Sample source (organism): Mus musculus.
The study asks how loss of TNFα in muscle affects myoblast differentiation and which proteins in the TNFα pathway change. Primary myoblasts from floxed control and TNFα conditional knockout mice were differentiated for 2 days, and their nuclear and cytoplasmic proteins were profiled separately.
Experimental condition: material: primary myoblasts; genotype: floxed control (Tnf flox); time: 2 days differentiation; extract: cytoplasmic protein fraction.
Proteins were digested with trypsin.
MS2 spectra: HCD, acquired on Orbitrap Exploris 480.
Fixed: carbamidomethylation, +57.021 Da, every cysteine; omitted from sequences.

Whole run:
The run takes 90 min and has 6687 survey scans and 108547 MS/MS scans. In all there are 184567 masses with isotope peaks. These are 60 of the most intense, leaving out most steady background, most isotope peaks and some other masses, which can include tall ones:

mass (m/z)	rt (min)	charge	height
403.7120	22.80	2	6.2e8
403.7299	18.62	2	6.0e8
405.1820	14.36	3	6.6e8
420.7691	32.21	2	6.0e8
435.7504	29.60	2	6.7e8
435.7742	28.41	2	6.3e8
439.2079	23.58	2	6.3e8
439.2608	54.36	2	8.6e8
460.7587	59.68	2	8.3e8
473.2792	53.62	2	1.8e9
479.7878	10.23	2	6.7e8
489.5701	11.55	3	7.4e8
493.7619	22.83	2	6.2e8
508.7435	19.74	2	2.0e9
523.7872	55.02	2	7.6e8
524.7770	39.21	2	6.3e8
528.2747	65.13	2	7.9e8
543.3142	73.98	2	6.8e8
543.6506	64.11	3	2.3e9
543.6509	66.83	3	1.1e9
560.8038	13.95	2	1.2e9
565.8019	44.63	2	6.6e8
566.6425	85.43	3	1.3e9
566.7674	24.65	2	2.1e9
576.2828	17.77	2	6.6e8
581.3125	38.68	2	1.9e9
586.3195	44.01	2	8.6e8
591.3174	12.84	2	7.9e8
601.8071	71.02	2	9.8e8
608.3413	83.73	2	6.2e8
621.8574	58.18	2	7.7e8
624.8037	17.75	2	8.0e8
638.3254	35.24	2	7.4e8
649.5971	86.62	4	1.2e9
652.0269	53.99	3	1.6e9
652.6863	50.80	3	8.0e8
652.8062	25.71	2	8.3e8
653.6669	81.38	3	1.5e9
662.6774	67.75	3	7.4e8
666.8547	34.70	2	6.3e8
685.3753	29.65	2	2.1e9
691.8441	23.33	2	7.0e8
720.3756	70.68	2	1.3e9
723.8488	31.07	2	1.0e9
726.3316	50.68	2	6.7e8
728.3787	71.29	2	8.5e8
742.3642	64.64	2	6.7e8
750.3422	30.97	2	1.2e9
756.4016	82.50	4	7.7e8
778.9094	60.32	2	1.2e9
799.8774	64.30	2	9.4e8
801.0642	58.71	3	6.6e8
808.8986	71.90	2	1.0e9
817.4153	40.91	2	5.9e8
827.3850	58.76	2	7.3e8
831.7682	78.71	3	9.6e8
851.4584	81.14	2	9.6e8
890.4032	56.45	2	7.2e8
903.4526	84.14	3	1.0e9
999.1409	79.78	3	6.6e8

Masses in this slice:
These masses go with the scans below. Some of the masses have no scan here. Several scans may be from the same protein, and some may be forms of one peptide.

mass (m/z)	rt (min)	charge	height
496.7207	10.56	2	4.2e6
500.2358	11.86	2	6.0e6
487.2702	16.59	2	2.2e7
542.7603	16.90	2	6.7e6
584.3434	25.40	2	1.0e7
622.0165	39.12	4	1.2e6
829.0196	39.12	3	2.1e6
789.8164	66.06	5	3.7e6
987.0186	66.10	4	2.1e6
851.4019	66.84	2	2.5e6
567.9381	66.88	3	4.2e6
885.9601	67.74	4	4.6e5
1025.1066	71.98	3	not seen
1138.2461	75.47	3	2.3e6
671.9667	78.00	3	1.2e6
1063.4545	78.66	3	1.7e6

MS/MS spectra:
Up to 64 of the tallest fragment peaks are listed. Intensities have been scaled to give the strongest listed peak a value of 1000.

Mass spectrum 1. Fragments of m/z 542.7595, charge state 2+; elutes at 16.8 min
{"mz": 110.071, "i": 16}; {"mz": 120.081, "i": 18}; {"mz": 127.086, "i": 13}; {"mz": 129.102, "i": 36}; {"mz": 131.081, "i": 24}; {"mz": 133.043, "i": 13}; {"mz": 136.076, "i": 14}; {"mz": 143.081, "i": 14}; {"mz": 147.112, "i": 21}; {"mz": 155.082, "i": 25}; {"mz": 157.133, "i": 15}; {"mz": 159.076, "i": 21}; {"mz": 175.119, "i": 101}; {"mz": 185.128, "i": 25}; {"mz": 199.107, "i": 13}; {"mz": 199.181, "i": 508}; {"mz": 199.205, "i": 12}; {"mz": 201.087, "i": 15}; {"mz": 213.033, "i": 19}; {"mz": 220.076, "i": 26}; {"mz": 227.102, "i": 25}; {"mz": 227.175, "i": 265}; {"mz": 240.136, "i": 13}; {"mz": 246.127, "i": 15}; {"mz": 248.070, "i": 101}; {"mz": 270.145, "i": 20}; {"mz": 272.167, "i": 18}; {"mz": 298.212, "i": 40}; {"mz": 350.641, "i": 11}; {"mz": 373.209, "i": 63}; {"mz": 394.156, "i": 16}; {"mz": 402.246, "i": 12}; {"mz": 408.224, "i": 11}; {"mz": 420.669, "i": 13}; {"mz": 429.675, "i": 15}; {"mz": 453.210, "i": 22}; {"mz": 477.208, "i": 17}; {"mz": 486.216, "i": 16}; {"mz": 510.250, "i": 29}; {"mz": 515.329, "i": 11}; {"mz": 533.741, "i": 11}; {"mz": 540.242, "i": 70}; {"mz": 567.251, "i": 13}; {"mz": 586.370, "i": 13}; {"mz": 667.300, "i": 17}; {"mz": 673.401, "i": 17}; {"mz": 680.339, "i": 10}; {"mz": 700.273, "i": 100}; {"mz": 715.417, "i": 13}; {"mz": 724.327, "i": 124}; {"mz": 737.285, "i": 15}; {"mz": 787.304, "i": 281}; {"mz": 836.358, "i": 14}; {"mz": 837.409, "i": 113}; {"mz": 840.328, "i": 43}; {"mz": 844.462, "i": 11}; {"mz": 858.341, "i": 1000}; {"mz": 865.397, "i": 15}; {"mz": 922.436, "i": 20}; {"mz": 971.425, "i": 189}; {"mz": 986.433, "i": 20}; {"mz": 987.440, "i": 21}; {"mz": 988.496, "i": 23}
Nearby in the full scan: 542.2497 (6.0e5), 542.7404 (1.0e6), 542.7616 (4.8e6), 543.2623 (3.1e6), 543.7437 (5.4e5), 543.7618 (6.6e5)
Explained peaks: y1 = 175.12, y3 = 453.21, y4 = 540.24, y5 = 700.27, y5^2 = 350.64, y6 = 787.30, y6^2 = 394.16, y7 = 858.34, y7^2 = 429.68, y8 = 971.43, y8^2 = 486.22, b2 = 227.18, b3 = 298.21, y7-18 = 840.33, y7-18^2 = 420.67, y8-18^2 = 477.21, a2 = 199.18, internal AS-28 = 131.08, internal LA-28 = 157.13, internal AS = 159.08, internal LA = 185.13, internal SC-28 = 220.08, internal SC = 248.07, imm(C(cam)) = 133.04, imm(Y) = 136.08
Ranked matches:
  ILASCSYDR	near certain

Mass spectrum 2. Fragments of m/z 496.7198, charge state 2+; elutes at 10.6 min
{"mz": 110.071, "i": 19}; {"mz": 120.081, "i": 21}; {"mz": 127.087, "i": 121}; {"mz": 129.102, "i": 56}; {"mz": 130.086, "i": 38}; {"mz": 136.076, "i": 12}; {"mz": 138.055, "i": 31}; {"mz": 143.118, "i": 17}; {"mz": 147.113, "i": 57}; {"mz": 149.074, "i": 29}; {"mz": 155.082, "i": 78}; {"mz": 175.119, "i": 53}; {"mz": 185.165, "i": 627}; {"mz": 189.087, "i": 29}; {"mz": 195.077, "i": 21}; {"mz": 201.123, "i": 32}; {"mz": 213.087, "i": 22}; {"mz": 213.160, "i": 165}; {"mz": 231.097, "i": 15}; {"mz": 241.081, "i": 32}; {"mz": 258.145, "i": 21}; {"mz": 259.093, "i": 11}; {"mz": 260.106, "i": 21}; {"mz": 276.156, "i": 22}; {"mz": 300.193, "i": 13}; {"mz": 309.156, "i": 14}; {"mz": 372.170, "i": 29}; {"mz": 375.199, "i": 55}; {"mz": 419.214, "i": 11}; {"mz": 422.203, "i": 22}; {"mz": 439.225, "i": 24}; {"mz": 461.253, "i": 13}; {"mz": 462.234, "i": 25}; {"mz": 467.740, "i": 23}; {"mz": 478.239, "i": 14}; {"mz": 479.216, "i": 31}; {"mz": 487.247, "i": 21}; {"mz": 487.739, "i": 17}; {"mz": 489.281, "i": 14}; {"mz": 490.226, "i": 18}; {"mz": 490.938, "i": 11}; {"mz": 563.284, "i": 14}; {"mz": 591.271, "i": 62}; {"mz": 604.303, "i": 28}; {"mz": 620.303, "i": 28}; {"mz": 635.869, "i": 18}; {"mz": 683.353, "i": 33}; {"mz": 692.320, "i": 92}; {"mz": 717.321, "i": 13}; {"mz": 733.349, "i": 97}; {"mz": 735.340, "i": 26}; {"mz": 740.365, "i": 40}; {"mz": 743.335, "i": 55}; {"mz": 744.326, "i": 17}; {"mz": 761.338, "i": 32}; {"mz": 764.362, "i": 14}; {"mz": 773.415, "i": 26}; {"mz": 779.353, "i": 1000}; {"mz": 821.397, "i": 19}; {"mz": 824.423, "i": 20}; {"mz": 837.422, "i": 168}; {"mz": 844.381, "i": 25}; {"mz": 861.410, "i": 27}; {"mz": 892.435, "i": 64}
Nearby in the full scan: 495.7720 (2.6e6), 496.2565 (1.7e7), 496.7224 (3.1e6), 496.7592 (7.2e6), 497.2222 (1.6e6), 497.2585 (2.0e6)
Explained peaks: y1 = 147.11, y2 = 276.16, y3 = 462.23, y4 = 563.28, y5 = 620.30, b2 = 259.09, y1-18 = 129.10, y1-17 = 130.09, y2-18 = 258.15, y6-17 = 717.32, b2-18 = 241.08, a2 = 231.10
Ranked matches:
  EENGTWEK	very likely

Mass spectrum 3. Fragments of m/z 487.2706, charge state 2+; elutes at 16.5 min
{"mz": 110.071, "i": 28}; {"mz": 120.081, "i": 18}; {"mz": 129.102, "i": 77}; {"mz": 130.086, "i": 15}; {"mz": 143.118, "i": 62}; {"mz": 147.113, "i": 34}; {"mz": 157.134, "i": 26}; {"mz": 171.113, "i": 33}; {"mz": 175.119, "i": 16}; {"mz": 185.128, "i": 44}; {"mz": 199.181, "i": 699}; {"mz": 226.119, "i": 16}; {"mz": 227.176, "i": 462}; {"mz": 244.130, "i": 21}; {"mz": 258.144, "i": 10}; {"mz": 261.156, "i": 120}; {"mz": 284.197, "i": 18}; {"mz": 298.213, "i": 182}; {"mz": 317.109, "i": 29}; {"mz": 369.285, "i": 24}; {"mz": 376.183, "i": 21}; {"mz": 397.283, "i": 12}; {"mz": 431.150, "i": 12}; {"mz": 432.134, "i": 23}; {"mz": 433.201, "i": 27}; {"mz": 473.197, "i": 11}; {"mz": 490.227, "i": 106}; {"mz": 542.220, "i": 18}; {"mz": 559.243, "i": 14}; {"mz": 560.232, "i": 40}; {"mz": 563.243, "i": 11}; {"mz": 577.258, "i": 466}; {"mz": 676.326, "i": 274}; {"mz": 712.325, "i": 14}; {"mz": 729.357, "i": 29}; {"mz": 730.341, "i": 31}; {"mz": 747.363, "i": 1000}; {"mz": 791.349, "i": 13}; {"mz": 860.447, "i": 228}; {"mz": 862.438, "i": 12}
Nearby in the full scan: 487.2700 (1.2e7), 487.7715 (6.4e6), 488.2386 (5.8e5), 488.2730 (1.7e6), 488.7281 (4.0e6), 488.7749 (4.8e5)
Explained peaks: y1 = 147.11, y2 = 261.16, y3 = 376.18, y4 = 433.20, y5 = 490.23, y6 = 577.26, y7 = 676.33, y8 = 747.36, y9 = 860.45, b2 = 227.18, b3 = 298.21, b4 = 397.28, y1-18 = 129.10, y1-17 = 130.09, y2-17 = 244.13, y5-17 = 473.20, y6-18 = 559.24, y6-17 = 560.23, y8-18 = 729.36, y8-17 = 730.34, a2 = 199.18, a4 = 369.29, internal AV-28 = 143.12, internal LA-28 = 157.13, internal AV = 171.11, internal LA = 185.13, internal AVS = 258.14, internal LAV = 284.20, internal SGGD = 317.11
Ranked matches:
  ILAVSGGDNK	near certain

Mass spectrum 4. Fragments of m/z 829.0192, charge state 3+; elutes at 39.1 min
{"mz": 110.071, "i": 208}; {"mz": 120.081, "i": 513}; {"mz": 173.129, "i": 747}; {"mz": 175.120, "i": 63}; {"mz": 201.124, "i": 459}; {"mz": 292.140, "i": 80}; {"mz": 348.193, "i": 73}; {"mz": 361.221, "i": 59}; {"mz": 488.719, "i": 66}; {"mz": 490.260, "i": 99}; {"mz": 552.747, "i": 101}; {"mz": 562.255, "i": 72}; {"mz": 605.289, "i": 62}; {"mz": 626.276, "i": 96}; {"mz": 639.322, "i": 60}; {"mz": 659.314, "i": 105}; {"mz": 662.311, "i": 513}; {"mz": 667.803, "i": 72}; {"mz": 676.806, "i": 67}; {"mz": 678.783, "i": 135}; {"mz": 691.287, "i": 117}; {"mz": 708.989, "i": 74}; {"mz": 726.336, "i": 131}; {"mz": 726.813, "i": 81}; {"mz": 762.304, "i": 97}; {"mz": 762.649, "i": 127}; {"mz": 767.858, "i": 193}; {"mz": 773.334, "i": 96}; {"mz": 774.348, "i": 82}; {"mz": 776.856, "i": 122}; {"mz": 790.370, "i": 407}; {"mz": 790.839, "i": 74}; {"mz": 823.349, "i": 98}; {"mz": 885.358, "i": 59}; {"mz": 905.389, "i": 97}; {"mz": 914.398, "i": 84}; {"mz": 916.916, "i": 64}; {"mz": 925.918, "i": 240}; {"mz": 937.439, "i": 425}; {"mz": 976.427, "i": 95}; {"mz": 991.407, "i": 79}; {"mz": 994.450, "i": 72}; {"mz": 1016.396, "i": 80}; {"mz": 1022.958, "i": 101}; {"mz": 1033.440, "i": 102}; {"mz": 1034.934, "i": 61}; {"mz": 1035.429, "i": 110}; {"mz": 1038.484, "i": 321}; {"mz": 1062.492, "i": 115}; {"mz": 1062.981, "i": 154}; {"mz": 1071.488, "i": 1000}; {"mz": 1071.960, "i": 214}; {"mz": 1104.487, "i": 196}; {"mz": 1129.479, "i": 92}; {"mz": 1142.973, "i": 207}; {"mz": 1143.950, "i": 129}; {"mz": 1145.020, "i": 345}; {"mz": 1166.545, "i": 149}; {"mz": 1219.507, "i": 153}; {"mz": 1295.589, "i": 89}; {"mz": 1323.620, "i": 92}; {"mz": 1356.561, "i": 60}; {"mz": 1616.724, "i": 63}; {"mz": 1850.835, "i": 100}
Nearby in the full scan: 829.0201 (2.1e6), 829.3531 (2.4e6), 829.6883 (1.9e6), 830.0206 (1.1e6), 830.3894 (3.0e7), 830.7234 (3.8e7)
Explained peaks: y1 = 175.12, y5 = 659.31, y6 = 774.35, y7 = 905.39, y8 = 1033.44, y9 = 1104.49, y9^2 = 552.75, y10 = 1219.51, y11 = 1356.56, y11^2 = 678.78, y16^2 = 991.41, y17^2 = 1034.93, y19^2 = 1142.97, b2 = 201.12, b8 = 885.36, b9 = 1016.40, b10 = 1129.48, b12^2 = 691.29, b13^2 = 726.81, b14^2 = 790.84, y12-18^2 = 726.34, a2 = 173.13, precursor-17^3 = 823.35, imm(H) = 110.07, y17^2 iso1 = 1035.43
Ranked matches:
  TVDTSHEDMIHDAQMDYYGTR	near certain

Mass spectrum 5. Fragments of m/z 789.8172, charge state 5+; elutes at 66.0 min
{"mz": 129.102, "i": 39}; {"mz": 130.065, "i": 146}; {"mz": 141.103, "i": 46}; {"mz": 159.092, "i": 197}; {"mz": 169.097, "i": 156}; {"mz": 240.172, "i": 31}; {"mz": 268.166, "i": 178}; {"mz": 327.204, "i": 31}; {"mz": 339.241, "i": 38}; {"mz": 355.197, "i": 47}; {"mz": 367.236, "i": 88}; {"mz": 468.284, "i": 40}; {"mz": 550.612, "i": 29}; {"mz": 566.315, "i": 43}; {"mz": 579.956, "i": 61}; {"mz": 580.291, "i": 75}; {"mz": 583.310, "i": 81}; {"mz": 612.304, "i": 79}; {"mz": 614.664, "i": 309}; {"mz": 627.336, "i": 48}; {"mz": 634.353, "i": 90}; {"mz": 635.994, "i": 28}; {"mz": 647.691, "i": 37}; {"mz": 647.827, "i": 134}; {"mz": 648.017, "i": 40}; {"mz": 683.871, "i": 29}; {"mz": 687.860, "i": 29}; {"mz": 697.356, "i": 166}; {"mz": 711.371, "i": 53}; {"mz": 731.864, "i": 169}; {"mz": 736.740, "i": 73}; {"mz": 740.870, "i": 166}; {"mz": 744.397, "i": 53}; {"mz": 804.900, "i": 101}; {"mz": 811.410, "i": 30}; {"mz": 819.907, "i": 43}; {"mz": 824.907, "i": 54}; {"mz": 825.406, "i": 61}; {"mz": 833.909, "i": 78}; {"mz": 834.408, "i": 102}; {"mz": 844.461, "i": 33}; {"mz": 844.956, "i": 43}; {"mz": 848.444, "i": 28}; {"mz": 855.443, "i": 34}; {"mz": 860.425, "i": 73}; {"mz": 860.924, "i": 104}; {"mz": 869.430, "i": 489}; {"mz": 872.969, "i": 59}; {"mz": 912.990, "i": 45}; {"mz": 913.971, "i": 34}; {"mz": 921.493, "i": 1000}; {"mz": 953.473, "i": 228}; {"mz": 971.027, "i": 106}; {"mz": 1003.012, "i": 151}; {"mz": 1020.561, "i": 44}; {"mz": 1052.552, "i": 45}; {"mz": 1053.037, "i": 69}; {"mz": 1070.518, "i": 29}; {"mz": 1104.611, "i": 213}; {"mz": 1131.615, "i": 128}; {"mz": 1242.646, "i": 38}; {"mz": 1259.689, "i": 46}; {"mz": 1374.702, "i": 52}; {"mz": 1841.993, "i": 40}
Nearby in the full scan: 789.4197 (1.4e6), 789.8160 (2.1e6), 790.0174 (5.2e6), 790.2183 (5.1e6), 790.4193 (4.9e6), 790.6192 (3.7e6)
Explained peaks: y5 = 634.35, y10 = 1131.62, y10^2 = 566.32, y11 = 1259.69, y12 = 1374.70, y12^2 = 687.86, y13^2 = 744.40, y15^2 = 844.46, y16^2 = 872.97, y17 = 1841.99, y17^2 = 921.49, y17^3 = 614.66, y18^2 = 971.03, y18^3 = 647.69, y19^2 = 1020.56, y21^2 = 1104.61, y21^3 = 736.74, b11^2 = 612.30, b12^2 = 647.83, b13^2 = 697.36, b14^2 = 740.87, b15^2 = 833.91, b16^2 = 869.43, b16^3 = 579.96, b18^2 = 953.47, b18^3 = 635.99, b19^2 = 1003.01, b20^2 = 1052.55, y1-18 = 129.10, y11-17 = 1242.65, y17-17^2 = 912.99, b14-18^2 = 731.86, b15-18^2 = 824.91, b15-17^2 = 825.41, b16-18^2 = 860.43, b16-17^2 = 860.92, internal AP-28 = 141.10, internal AP = 169.10, internal PAV = 268.17, internal PGSL = 355.20, internal PAVV = 367.24, internal PGSLI = 468.28, internal PGSLID = 583.31, imm(W) = 159.09, b16^3 iso1 = 580.29, b15^2 iso1 = 834.41, y15^2 iso1 = 844.96
Ranked matches:
  KINNAHTIGCNAVSWAPAVVPGSLIDQPSGQKPNYIK	very likely

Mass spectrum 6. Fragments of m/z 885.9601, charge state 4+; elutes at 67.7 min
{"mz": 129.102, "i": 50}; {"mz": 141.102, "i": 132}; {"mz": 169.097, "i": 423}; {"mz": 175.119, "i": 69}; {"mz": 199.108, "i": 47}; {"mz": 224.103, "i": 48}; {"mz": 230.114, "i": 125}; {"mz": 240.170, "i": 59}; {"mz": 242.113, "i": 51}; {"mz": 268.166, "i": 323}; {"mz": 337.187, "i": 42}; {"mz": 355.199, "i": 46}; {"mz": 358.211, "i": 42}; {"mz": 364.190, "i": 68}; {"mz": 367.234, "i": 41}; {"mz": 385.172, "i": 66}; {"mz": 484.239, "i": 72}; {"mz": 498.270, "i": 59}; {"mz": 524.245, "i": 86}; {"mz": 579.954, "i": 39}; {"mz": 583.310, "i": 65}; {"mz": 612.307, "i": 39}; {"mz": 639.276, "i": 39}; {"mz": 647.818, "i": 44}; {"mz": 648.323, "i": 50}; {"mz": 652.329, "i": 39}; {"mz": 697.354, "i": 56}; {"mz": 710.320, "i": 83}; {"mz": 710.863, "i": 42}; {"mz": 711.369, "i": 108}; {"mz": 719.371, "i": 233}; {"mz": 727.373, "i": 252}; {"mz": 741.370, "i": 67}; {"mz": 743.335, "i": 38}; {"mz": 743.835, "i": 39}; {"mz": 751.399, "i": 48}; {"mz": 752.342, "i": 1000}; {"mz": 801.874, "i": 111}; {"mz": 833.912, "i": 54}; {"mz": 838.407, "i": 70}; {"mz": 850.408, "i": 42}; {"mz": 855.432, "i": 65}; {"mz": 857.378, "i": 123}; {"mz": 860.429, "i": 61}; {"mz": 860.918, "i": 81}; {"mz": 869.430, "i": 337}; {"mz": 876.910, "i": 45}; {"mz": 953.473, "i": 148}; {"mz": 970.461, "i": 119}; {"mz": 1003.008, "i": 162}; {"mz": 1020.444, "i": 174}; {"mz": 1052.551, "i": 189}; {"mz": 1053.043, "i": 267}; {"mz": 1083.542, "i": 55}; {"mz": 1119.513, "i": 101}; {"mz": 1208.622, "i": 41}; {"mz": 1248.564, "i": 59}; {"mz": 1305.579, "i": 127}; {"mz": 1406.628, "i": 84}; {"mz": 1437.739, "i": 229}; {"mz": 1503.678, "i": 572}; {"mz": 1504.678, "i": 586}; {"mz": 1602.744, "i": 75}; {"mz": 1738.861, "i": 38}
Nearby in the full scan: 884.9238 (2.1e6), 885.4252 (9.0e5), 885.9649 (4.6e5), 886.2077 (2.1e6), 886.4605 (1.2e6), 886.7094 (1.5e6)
Against scan 5, the neutral mass is about 404.24 Da lighter. Recurring here: scan 5's b12^2, b13^2, b15^2, b16^2, b16^3, b18^2, b19^2 and b20^2. Moved by the same mass, divided by the ion's charge: that scan's y5 to 230.11 (y2 here), y10 to 727.37 (y7 here), y10^2 to 364.19 (y7^2 here), y11 to 855.43 (y8 here), y12 to 970.46 (y9 here).
Explained peaks: y2 = 230.11, y3 = 358.21, y7 = 727.37, y7^2 = 364.19, y8 = 855.43, y9 = 970.46, y10 = 1083.54, y14 = 1437.74, y14^2 = 719.37, b11^2 = 612.31, b12^2 = 647.82, b13^2 = 697.35, b15^2 = 833.91, b16^2 = 869.43, b16^3 = 579.95, b18^2 = 953.47, b19^2 = 1003.01, b20^2 = 1052.55, y8-17 = 838.41, y14-17^2 = 710.86, b16-18^2 = 860.43, b16-17^2 = 860.92, internal PGS-18 = 224.10, internal PGS = 242.11, internal PAV = 268.17, internal PGSL = 355.20, internal PAVV = 367.23, internal PSGQK = 498.27, internal PGSLID = 583.31, b12^2 iso1 = 648.32
Ranked matches:
  KINNAHTIGCNAVSWAPAVVPGSLIDQPSGQKPN	very likely

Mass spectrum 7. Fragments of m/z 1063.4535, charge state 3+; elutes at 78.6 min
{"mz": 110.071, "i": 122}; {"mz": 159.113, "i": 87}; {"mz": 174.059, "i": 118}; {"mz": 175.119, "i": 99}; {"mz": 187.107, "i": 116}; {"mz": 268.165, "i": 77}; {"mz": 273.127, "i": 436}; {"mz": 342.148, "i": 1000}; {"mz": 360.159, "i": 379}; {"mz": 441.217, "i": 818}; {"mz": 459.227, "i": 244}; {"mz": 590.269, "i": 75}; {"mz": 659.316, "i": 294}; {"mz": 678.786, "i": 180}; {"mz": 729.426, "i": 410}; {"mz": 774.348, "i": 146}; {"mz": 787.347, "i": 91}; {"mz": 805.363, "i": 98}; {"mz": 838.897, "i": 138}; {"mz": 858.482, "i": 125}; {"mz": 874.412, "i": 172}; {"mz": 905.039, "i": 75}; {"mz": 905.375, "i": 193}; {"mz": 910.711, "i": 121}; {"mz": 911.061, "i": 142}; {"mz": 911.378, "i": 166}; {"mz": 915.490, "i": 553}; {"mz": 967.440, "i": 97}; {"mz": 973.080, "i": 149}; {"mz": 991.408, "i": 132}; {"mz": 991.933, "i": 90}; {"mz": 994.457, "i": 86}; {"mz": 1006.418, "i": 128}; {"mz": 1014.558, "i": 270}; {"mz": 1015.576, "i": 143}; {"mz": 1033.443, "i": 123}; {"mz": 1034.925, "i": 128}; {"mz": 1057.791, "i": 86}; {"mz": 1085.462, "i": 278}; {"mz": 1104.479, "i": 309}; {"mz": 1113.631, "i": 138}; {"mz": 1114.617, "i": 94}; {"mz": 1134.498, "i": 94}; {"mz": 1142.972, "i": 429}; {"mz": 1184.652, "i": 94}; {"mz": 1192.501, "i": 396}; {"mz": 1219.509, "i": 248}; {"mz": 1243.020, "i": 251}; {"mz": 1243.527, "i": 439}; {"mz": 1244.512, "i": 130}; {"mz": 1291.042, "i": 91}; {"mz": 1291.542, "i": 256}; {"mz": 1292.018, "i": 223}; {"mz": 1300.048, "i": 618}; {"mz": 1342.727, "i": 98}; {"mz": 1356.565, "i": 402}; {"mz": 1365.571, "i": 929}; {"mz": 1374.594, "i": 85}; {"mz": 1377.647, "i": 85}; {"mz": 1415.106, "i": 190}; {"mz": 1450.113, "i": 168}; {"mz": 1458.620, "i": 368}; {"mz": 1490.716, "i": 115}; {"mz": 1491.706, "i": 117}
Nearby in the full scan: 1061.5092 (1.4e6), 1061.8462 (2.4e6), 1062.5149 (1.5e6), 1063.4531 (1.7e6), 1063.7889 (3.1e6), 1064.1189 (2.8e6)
Compared with scan 4, the neutral mass is about 703.30 Da heavier. Shared peaks include that scan's y8, y9, y10, y11, y11^2, y16^2, y17^2 and y19^2.
Explained peaks: y1 = 175.12, y5 = 659.32, y6 = 774.35, y7 = 905.38, y8 = 1033.44, y9 = 1104.48, y10 = 1219.51, y11 = 1356.57, y11^2 = 678.79, y16^2 = 991.41, y17^2 = 1034.93, y18^2 = 1085.46, y19^2 = 1142.97, y20^2 = 1192.50, y21^2 = 1243.02, y22^2 = 1300.05, y23^2 = 1365.57, y24^2 = 1415.11, y25^2 = 1458.62, b1 = 174.06, b2 = 273.13, b3 = 360.16, b4 = 459.23, b5 = 590.27, b7 = 805.36, y22-18^2 = 1291.04, y22-17^2 = 1291.54, y25-17^2 = 1450.11, b3-18 = 342.15, b4-18 = 441.22, b7-18 = 787.35, precursor-17^3 = 1057.79, internal VS-28 = 159.11, internal VS = 187.11, imm(H) = 110.07, y21^2 iso1 = 1243.53
Ranked matches:
  [+42.0106]-MVSVMNTVDTSHEDMIHDAQMDYYGTR	near certain
Probably co-isolated: ILTVEDHYYEGGIGEAVSAAVVGEPGVTVTR, charge 3, m/z 1063.55; its peaks: y7 = 729.43, y9 = 915.49, y10 = 1014.56, y11 = 1113.63, y14 = 1342.73, b13 = 1490.72

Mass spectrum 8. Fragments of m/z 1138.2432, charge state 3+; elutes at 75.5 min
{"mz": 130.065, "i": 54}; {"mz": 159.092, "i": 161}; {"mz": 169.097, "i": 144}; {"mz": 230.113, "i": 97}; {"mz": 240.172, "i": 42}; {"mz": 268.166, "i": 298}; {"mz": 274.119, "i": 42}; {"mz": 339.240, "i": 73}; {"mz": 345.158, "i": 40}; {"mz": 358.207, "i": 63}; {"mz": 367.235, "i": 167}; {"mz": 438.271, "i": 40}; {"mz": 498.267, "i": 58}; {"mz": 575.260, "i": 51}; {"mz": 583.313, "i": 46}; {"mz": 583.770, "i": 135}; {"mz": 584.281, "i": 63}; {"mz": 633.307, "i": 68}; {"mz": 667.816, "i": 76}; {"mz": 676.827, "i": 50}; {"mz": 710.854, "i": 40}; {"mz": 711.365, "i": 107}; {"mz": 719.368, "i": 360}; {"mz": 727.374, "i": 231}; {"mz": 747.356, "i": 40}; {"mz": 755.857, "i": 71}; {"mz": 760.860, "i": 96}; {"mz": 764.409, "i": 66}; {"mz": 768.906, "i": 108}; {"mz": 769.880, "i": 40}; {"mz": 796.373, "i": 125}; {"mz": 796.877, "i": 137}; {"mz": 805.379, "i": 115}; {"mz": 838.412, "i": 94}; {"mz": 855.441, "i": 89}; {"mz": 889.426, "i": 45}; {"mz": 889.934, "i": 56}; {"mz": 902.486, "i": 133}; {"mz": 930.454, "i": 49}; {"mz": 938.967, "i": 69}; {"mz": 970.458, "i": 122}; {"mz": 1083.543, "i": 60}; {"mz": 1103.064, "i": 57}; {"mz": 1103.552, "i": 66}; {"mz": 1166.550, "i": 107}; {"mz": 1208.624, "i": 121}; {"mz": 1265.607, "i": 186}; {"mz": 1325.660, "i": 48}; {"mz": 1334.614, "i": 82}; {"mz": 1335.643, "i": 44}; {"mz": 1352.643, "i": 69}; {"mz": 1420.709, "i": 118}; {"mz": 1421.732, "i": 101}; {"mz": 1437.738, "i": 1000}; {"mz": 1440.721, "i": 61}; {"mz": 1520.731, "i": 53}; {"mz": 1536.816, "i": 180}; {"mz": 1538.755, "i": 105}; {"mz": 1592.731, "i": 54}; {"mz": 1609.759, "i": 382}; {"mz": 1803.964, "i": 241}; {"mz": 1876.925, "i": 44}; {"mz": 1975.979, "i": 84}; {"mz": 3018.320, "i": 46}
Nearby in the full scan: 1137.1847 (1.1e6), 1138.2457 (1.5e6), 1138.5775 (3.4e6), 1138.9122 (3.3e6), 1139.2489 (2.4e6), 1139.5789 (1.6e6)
Relative to scan 6, this peptide measures about 128.10 Da lighter. Recurring here: scan 6's y2, y3, y7, y8, y9, y10, y14 and y14^2. Shifted by that mass, divided by the ion's charge: that scan's b12^2 to 583.77 (b11^2 here), b13^2 to 633.31 (b12^2 here), b16^2 to 805.38 (b15^2 here), b18^2 to 889.43 (b17^2 here), b19^2 to 938.97 (b18^2 here).
Explained peaks: y2 = 230.11, y3 = 358.21, y7 = 727.37, y8 = 855.44, y9 = 970.46, y10 = 1083.54, y14 = 1437.74, y14^2 = 719.37, y15 = 1536.82, y15^2 = 768.91, y18 = 1803.96, y18^2 = 902.49, b7 = 764.41, b11 = 1166.55, b11^2 = 583.77, b12 = 1265.61, b12^2 = 633.31, b13 = 1352.64, b13^2 = 676.83, b15 = 1609.76, b15^2 = 805.38, b17^2 = 889.43, b18 = 1876.93, b18^2 = 938.97, b19 = 1975.98, y8-17 = 838.41, y14-17 = 1420.71, y14-17^2 = 710.85, b11-17^2 = 575.26, b13-18 = 1334.61, b13-18^2 = 667.82, b14-18 = 1520.73, b14-18^2 = 760.86, b15-17 = 1592.73, b15-18^2 = 796.37, b15-17^2 = 796.88, b18-17^2 = 930.45, internal AP = 169.10, internal PAV = 268.17, internal SW = 274.12, internal SWA = 345.16, internal PAVV = 367.24, internal PSGQK = 498.27, internal PGSLID = 583.31, imm(W) = 159.09, b17^2 iso1 = 889.93
Ranked matches:
  INNAHTIGCNAVSWAPAVVPGSLIDQPSGQKPN	very likely

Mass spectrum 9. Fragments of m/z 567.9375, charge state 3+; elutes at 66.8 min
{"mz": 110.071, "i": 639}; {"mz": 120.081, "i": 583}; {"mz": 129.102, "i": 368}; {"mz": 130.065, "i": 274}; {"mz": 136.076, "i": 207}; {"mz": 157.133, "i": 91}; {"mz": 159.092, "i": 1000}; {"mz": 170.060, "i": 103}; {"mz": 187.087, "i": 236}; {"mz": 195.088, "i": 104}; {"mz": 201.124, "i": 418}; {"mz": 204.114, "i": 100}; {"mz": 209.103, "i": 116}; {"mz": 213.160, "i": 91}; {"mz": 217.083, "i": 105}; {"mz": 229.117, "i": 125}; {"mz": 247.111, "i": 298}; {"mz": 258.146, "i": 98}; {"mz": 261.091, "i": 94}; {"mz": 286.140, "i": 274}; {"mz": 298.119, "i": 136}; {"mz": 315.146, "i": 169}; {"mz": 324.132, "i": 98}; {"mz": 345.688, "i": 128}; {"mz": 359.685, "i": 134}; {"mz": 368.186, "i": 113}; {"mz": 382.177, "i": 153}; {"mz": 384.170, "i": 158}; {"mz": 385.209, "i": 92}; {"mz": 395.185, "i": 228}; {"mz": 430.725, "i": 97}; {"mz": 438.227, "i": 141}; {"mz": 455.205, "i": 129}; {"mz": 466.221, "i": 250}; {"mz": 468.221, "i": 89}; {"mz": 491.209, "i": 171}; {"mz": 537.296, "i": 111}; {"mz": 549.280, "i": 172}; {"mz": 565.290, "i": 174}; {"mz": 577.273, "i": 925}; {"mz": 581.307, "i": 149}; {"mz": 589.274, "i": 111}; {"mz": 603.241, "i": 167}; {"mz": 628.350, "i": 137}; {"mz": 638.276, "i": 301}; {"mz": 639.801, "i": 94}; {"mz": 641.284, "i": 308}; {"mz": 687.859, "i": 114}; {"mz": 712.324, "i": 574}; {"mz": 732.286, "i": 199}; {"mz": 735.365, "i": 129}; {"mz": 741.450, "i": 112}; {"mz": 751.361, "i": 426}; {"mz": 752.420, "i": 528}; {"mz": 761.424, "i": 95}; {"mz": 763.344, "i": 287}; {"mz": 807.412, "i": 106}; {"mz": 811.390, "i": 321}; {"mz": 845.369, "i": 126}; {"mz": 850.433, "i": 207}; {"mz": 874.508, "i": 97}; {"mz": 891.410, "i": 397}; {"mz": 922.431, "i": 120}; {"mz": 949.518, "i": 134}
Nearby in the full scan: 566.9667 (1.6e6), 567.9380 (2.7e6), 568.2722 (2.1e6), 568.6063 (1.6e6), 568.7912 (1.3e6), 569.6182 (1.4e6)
Explained peaks: y2 = 247.11, y3 = 384.17, y4 = 455.21, y5 = 641.28, y6 = 712.32, y7 = 811.39, b2 = 195.09, b3 = 324.13, b6 = 577.27, b7 = 763.34, b7^2 = 382.18, b8 = 891.41, y8-17 = 922.43, a6 = 549.28, internal WAH = 395.19, internal AWAH = 466.22, imm(H) = 110.07, imm(W) = 159.09
Ranked matches:
  GHEGPVWQVAWAHPM	near certain

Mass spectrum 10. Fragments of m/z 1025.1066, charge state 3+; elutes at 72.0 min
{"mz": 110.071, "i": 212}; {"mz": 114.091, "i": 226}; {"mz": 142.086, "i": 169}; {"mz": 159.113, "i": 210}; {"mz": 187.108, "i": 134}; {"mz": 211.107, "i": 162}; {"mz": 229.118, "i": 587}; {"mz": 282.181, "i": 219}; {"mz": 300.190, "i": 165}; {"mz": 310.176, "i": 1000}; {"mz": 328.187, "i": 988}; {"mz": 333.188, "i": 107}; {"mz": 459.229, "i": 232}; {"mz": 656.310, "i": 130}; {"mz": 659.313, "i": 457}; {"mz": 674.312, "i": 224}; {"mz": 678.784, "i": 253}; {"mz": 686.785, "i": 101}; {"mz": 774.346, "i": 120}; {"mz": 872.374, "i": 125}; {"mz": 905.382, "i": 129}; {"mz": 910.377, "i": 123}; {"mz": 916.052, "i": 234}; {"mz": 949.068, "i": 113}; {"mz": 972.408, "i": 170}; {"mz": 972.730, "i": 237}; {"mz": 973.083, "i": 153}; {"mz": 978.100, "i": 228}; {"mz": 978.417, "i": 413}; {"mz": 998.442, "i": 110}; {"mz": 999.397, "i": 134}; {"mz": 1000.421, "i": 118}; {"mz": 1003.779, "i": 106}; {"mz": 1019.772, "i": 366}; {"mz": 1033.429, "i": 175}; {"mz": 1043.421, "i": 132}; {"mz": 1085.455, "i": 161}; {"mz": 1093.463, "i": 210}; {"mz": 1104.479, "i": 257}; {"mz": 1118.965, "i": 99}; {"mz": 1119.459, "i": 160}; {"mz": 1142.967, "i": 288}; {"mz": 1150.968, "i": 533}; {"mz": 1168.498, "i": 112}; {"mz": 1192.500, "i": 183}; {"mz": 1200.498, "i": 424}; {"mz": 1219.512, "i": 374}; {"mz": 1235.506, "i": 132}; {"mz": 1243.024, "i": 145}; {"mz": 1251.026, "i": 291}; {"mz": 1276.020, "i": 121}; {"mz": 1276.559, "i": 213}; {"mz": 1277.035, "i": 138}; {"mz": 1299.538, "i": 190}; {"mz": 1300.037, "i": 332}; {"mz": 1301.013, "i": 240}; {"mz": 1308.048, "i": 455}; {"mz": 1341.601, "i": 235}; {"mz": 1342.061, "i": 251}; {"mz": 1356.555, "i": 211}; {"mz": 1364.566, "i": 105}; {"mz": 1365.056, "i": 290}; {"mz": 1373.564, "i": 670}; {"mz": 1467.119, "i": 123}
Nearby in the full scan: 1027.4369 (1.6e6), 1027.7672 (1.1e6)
Against scan 7, the neutral mass is about 115.04 Da lighter. Shared peaks include that scan's y5, y6, y7, y8, y9, y10, y11 and y11^2. Shifted by that mass, divided by the ion's charge: scan 7's y23^2 to 1308.05 (y22^2 here).
Explained peaks: y3 = 333.19, y5 = 659.31, y6 = 774.35, y7 = 905.38, y8 = 1033.43, y9 = 1104.48, y10 = 1219.51, y11 = 1356.56, y11^2 = 678.78, y16^2 = 999.40, y18^2 = 1093.46, y19^2 = 1150.97, y20^2 = 1200.50, y21^2 = 1251.03, y22^2 = 1308.05, y23^2 = 1373.56, y24^3 = 949.07, b1 = 142.09, b2 = 229.12, b3 = 328.19, b4 = 459.23, b6 = 674.31, y19-64^2 = 1118.97, y20-64^2 = 1168.50, y22-17^2 = 1299.54, y23-18^2 = 1364.57, y23-17^2 = 1365.06, b2-18 = 211.11, b3-18 = 310.18, b6-18 = 656.31, a1 = 114.09, a3 = 300.19, internal SV-28 = 159.11, internal SV = 187.11, imm(H) = 110.07, y19-64^2 iso1 = 1119.46, y22-17^2 iso1 = 1300.04
Ranked matches:
  [+42.0106]-VSVMNTVDTSHEDM[+15.9949]IHDAQMDYYGTR	near certain

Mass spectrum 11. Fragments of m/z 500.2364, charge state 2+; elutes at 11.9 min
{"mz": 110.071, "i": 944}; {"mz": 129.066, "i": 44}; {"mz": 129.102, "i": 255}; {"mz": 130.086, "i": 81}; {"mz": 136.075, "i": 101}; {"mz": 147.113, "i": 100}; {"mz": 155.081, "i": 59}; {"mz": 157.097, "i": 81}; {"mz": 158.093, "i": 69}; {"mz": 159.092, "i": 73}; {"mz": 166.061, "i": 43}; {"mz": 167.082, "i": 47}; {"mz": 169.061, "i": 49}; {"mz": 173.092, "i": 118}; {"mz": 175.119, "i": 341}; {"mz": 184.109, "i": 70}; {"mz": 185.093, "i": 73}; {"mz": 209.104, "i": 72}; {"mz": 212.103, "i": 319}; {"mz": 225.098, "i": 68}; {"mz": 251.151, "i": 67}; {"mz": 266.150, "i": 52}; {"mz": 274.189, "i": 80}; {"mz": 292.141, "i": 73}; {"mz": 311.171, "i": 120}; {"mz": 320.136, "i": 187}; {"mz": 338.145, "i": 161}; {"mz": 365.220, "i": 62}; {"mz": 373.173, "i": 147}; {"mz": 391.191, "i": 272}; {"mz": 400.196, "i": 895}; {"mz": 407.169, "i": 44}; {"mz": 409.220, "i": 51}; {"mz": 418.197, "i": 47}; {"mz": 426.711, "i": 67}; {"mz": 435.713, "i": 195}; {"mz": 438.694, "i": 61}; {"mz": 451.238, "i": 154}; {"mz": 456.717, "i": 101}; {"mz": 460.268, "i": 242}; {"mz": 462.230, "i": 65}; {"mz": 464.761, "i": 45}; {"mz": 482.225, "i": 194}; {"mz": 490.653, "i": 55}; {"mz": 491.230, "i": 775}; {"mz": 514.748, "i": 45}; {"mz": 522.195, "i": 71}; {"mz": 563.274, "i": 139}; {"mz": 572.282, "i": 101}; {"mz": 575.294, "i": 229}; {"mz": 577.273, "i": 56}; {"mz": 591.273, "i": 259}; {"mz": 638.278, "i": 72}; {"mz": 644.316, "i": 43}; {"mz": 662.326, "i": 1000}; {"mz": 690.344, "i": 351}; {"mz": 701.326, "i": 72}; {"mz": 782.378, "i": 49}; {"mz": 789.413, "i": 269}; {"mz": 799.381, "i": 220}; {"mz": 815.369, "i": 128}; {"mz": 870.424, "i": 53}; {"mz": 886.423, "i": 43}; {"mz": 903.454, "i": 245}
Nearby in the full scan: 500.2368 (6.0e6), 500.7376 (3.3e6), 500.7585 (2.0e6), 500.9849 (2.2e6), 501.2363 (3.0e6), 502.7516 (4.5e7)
Explained peaks: y1 = 175.12, y2 = 274.19, y3 = 460.27, y4 = 575.29, y5 = 662.33, y6 = 799.38, y6^2 = 400.20, y7 = 870.42, y7^2 = 435.71, b3 = 338.15, y1-17 = 158.09, y5-18 = 644.32, y6-18^2 = 391.19, y7-18^2 = 426.71, b3-18 = 320.14, b4-18 = 407.17, b5-18 = 522.20, a2 = 173.09, precursor-18^2 = 491.23, internal AH = 209.10, internal HS = 225.10, imm(H) = 110.07, imm(W) = 159.09
Ranked matches:
  EAHSDWVR	near certain

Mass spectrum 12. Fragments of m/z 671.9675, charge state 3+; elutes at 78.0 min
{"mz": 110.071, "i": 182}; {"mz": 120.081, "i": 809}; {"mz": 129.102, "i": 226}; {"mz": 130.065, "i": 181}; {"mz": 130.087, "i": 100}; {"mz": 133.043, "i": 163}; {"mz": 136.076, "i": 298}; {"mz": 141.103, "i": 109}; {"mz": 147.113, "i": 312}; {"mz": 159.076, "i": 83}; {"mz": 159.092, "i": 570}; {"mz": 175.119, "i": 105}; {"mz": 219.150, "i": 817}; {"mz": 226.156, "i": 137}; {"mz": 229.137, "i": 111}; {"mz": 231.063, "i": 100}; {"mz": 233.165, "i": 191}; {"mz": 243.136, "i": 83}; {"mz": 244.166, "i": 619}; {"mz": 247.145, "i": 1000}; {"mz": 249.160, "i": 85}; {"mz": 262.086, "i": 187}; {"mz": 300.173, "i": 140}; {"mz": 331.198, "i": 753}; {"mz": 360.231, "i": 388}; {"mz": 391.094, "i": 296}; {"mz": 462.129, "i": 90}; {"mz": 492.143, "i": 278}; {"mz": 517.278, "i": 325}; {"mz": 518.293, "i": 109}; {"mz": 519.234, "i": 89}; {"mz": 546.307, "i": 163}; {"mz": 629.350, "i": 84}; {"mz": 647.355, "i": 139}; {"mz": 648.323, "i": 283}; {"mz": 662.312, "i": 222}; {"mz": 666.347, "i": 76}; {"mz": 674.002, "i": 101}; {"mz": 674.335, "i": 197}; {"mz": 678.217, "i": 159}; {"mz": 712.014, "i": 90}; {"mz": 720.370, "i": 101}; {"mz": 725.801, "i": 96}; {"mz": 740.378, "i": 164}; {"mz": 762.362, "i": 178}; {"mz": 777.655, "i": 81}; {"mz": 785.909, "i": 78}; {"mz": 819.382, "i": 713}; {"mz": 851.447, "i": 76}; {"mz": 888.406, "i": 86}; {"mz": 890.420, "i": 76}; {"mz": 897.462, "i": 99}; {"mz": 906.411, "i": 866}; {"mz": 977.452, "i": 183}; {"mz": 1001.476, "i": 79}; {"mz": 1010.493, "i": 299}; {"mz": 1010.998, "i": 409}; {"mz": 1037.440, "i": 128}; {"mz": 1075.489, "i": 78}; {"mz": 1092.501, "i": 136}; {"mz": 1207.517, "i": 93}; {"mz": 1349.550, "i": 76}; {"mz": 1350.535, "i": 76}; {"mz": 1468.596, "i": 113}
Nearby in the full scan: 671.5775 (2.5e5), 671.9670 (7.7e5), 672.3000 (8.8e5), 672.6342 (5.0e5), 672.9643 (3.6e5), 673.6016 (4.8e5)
Explained peaks: y1 = 147.11, y2 = 244.17, y3 = 331.20, y4 = 517.28, y5 = 648.32, y6 = 762.36, y7 = 819.38, y8 = 906.41, y9 = 977.45, y11 = 1207.52, y13 = 1468.60, b2 = 247.15, b3 = 360.23, b4 = 546.31, b5 = 647.36, b8 = 1037.44, y1-18 = 129.10, y1-17 = 130.09, y2-18 = 226.16, y8-18 = 888.41, b2-18 = 229.14, b5-18 = 629.35, b12-17 = 1349.55, a2 = 219.15, internal AS = 159.08, internal DD = 231.06, internal TC = 262.09, internal IW = 300.17, internal CDD = 391.09, internal CDDA = 462.13, internal TCDD = 492.14, imm(F) = 120.08, imm(C(cam)) = 133.04, imm(W) = 159.09
Ranked matches:
  VFIWTCDDASGNMWSPK	near certain

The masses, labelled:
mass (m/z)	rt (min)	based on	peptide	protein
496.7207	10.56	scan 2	EENGTWEK	Sec13
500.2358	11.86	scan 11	EAHSDWVR	Sec13
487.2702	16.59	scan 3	ILAVSGGDNK	Sec13
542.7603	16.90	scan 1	ILASCSYDR	Sec13
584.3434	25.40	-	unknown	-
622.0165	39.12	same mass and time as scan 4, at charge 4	TVDTSHEDMIHDAQMDYYGTR	Sec13
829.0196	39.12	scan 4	TVDTSHEDMIHDAQMDYYGTR	Sec13
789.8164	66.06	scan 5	KINNAHTIGCNAVSWAPAVVPGSLIDQPSGQKPNYIK	Sec13
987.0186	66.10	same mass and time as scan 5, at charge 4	KINNAHTIGCNAVSWAPAVVPGSLIDQPSGQKPNYIK	Sec13
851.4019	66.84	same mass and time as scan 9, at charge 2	GHEGPVWQVAWAHPM	Sec13
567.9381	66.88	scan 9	GHEGPVWQVAWAHPM	Sec13
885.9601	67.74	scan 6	KINNAHTIGCNAVSWAPAVVPGSLIDQPSGQKPN	Sec13
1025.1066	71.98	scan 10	[+42.0106]-VSVMNTVDTSHEDM[+15.9949]IHDAQMDYYGTR	Sec13
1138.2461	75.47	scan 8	INNAHTIGCNAVSWAPAVVPGSLIDQPSGQKPN	Sec13
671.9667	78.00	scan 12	VFIWTCDDASGNMWSPK	Sec13
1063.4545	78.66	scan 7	[+42.0106]-MVSVMNTVDTSHEDMIHDAQMDYYGTR	Sec13

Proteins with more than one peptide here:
- Scans 1, 2, 3, 4, 5, 6, 7, 8, 9, 10, 11 and 12: 12 peptides of Protein SEC13 homolog (Sec13, Q9D1M0). These scans cover residues 1-27, 55-69, 73-81, 88-95, 144-180, 209-216, 240-256 and 276-285 of its 322 residues.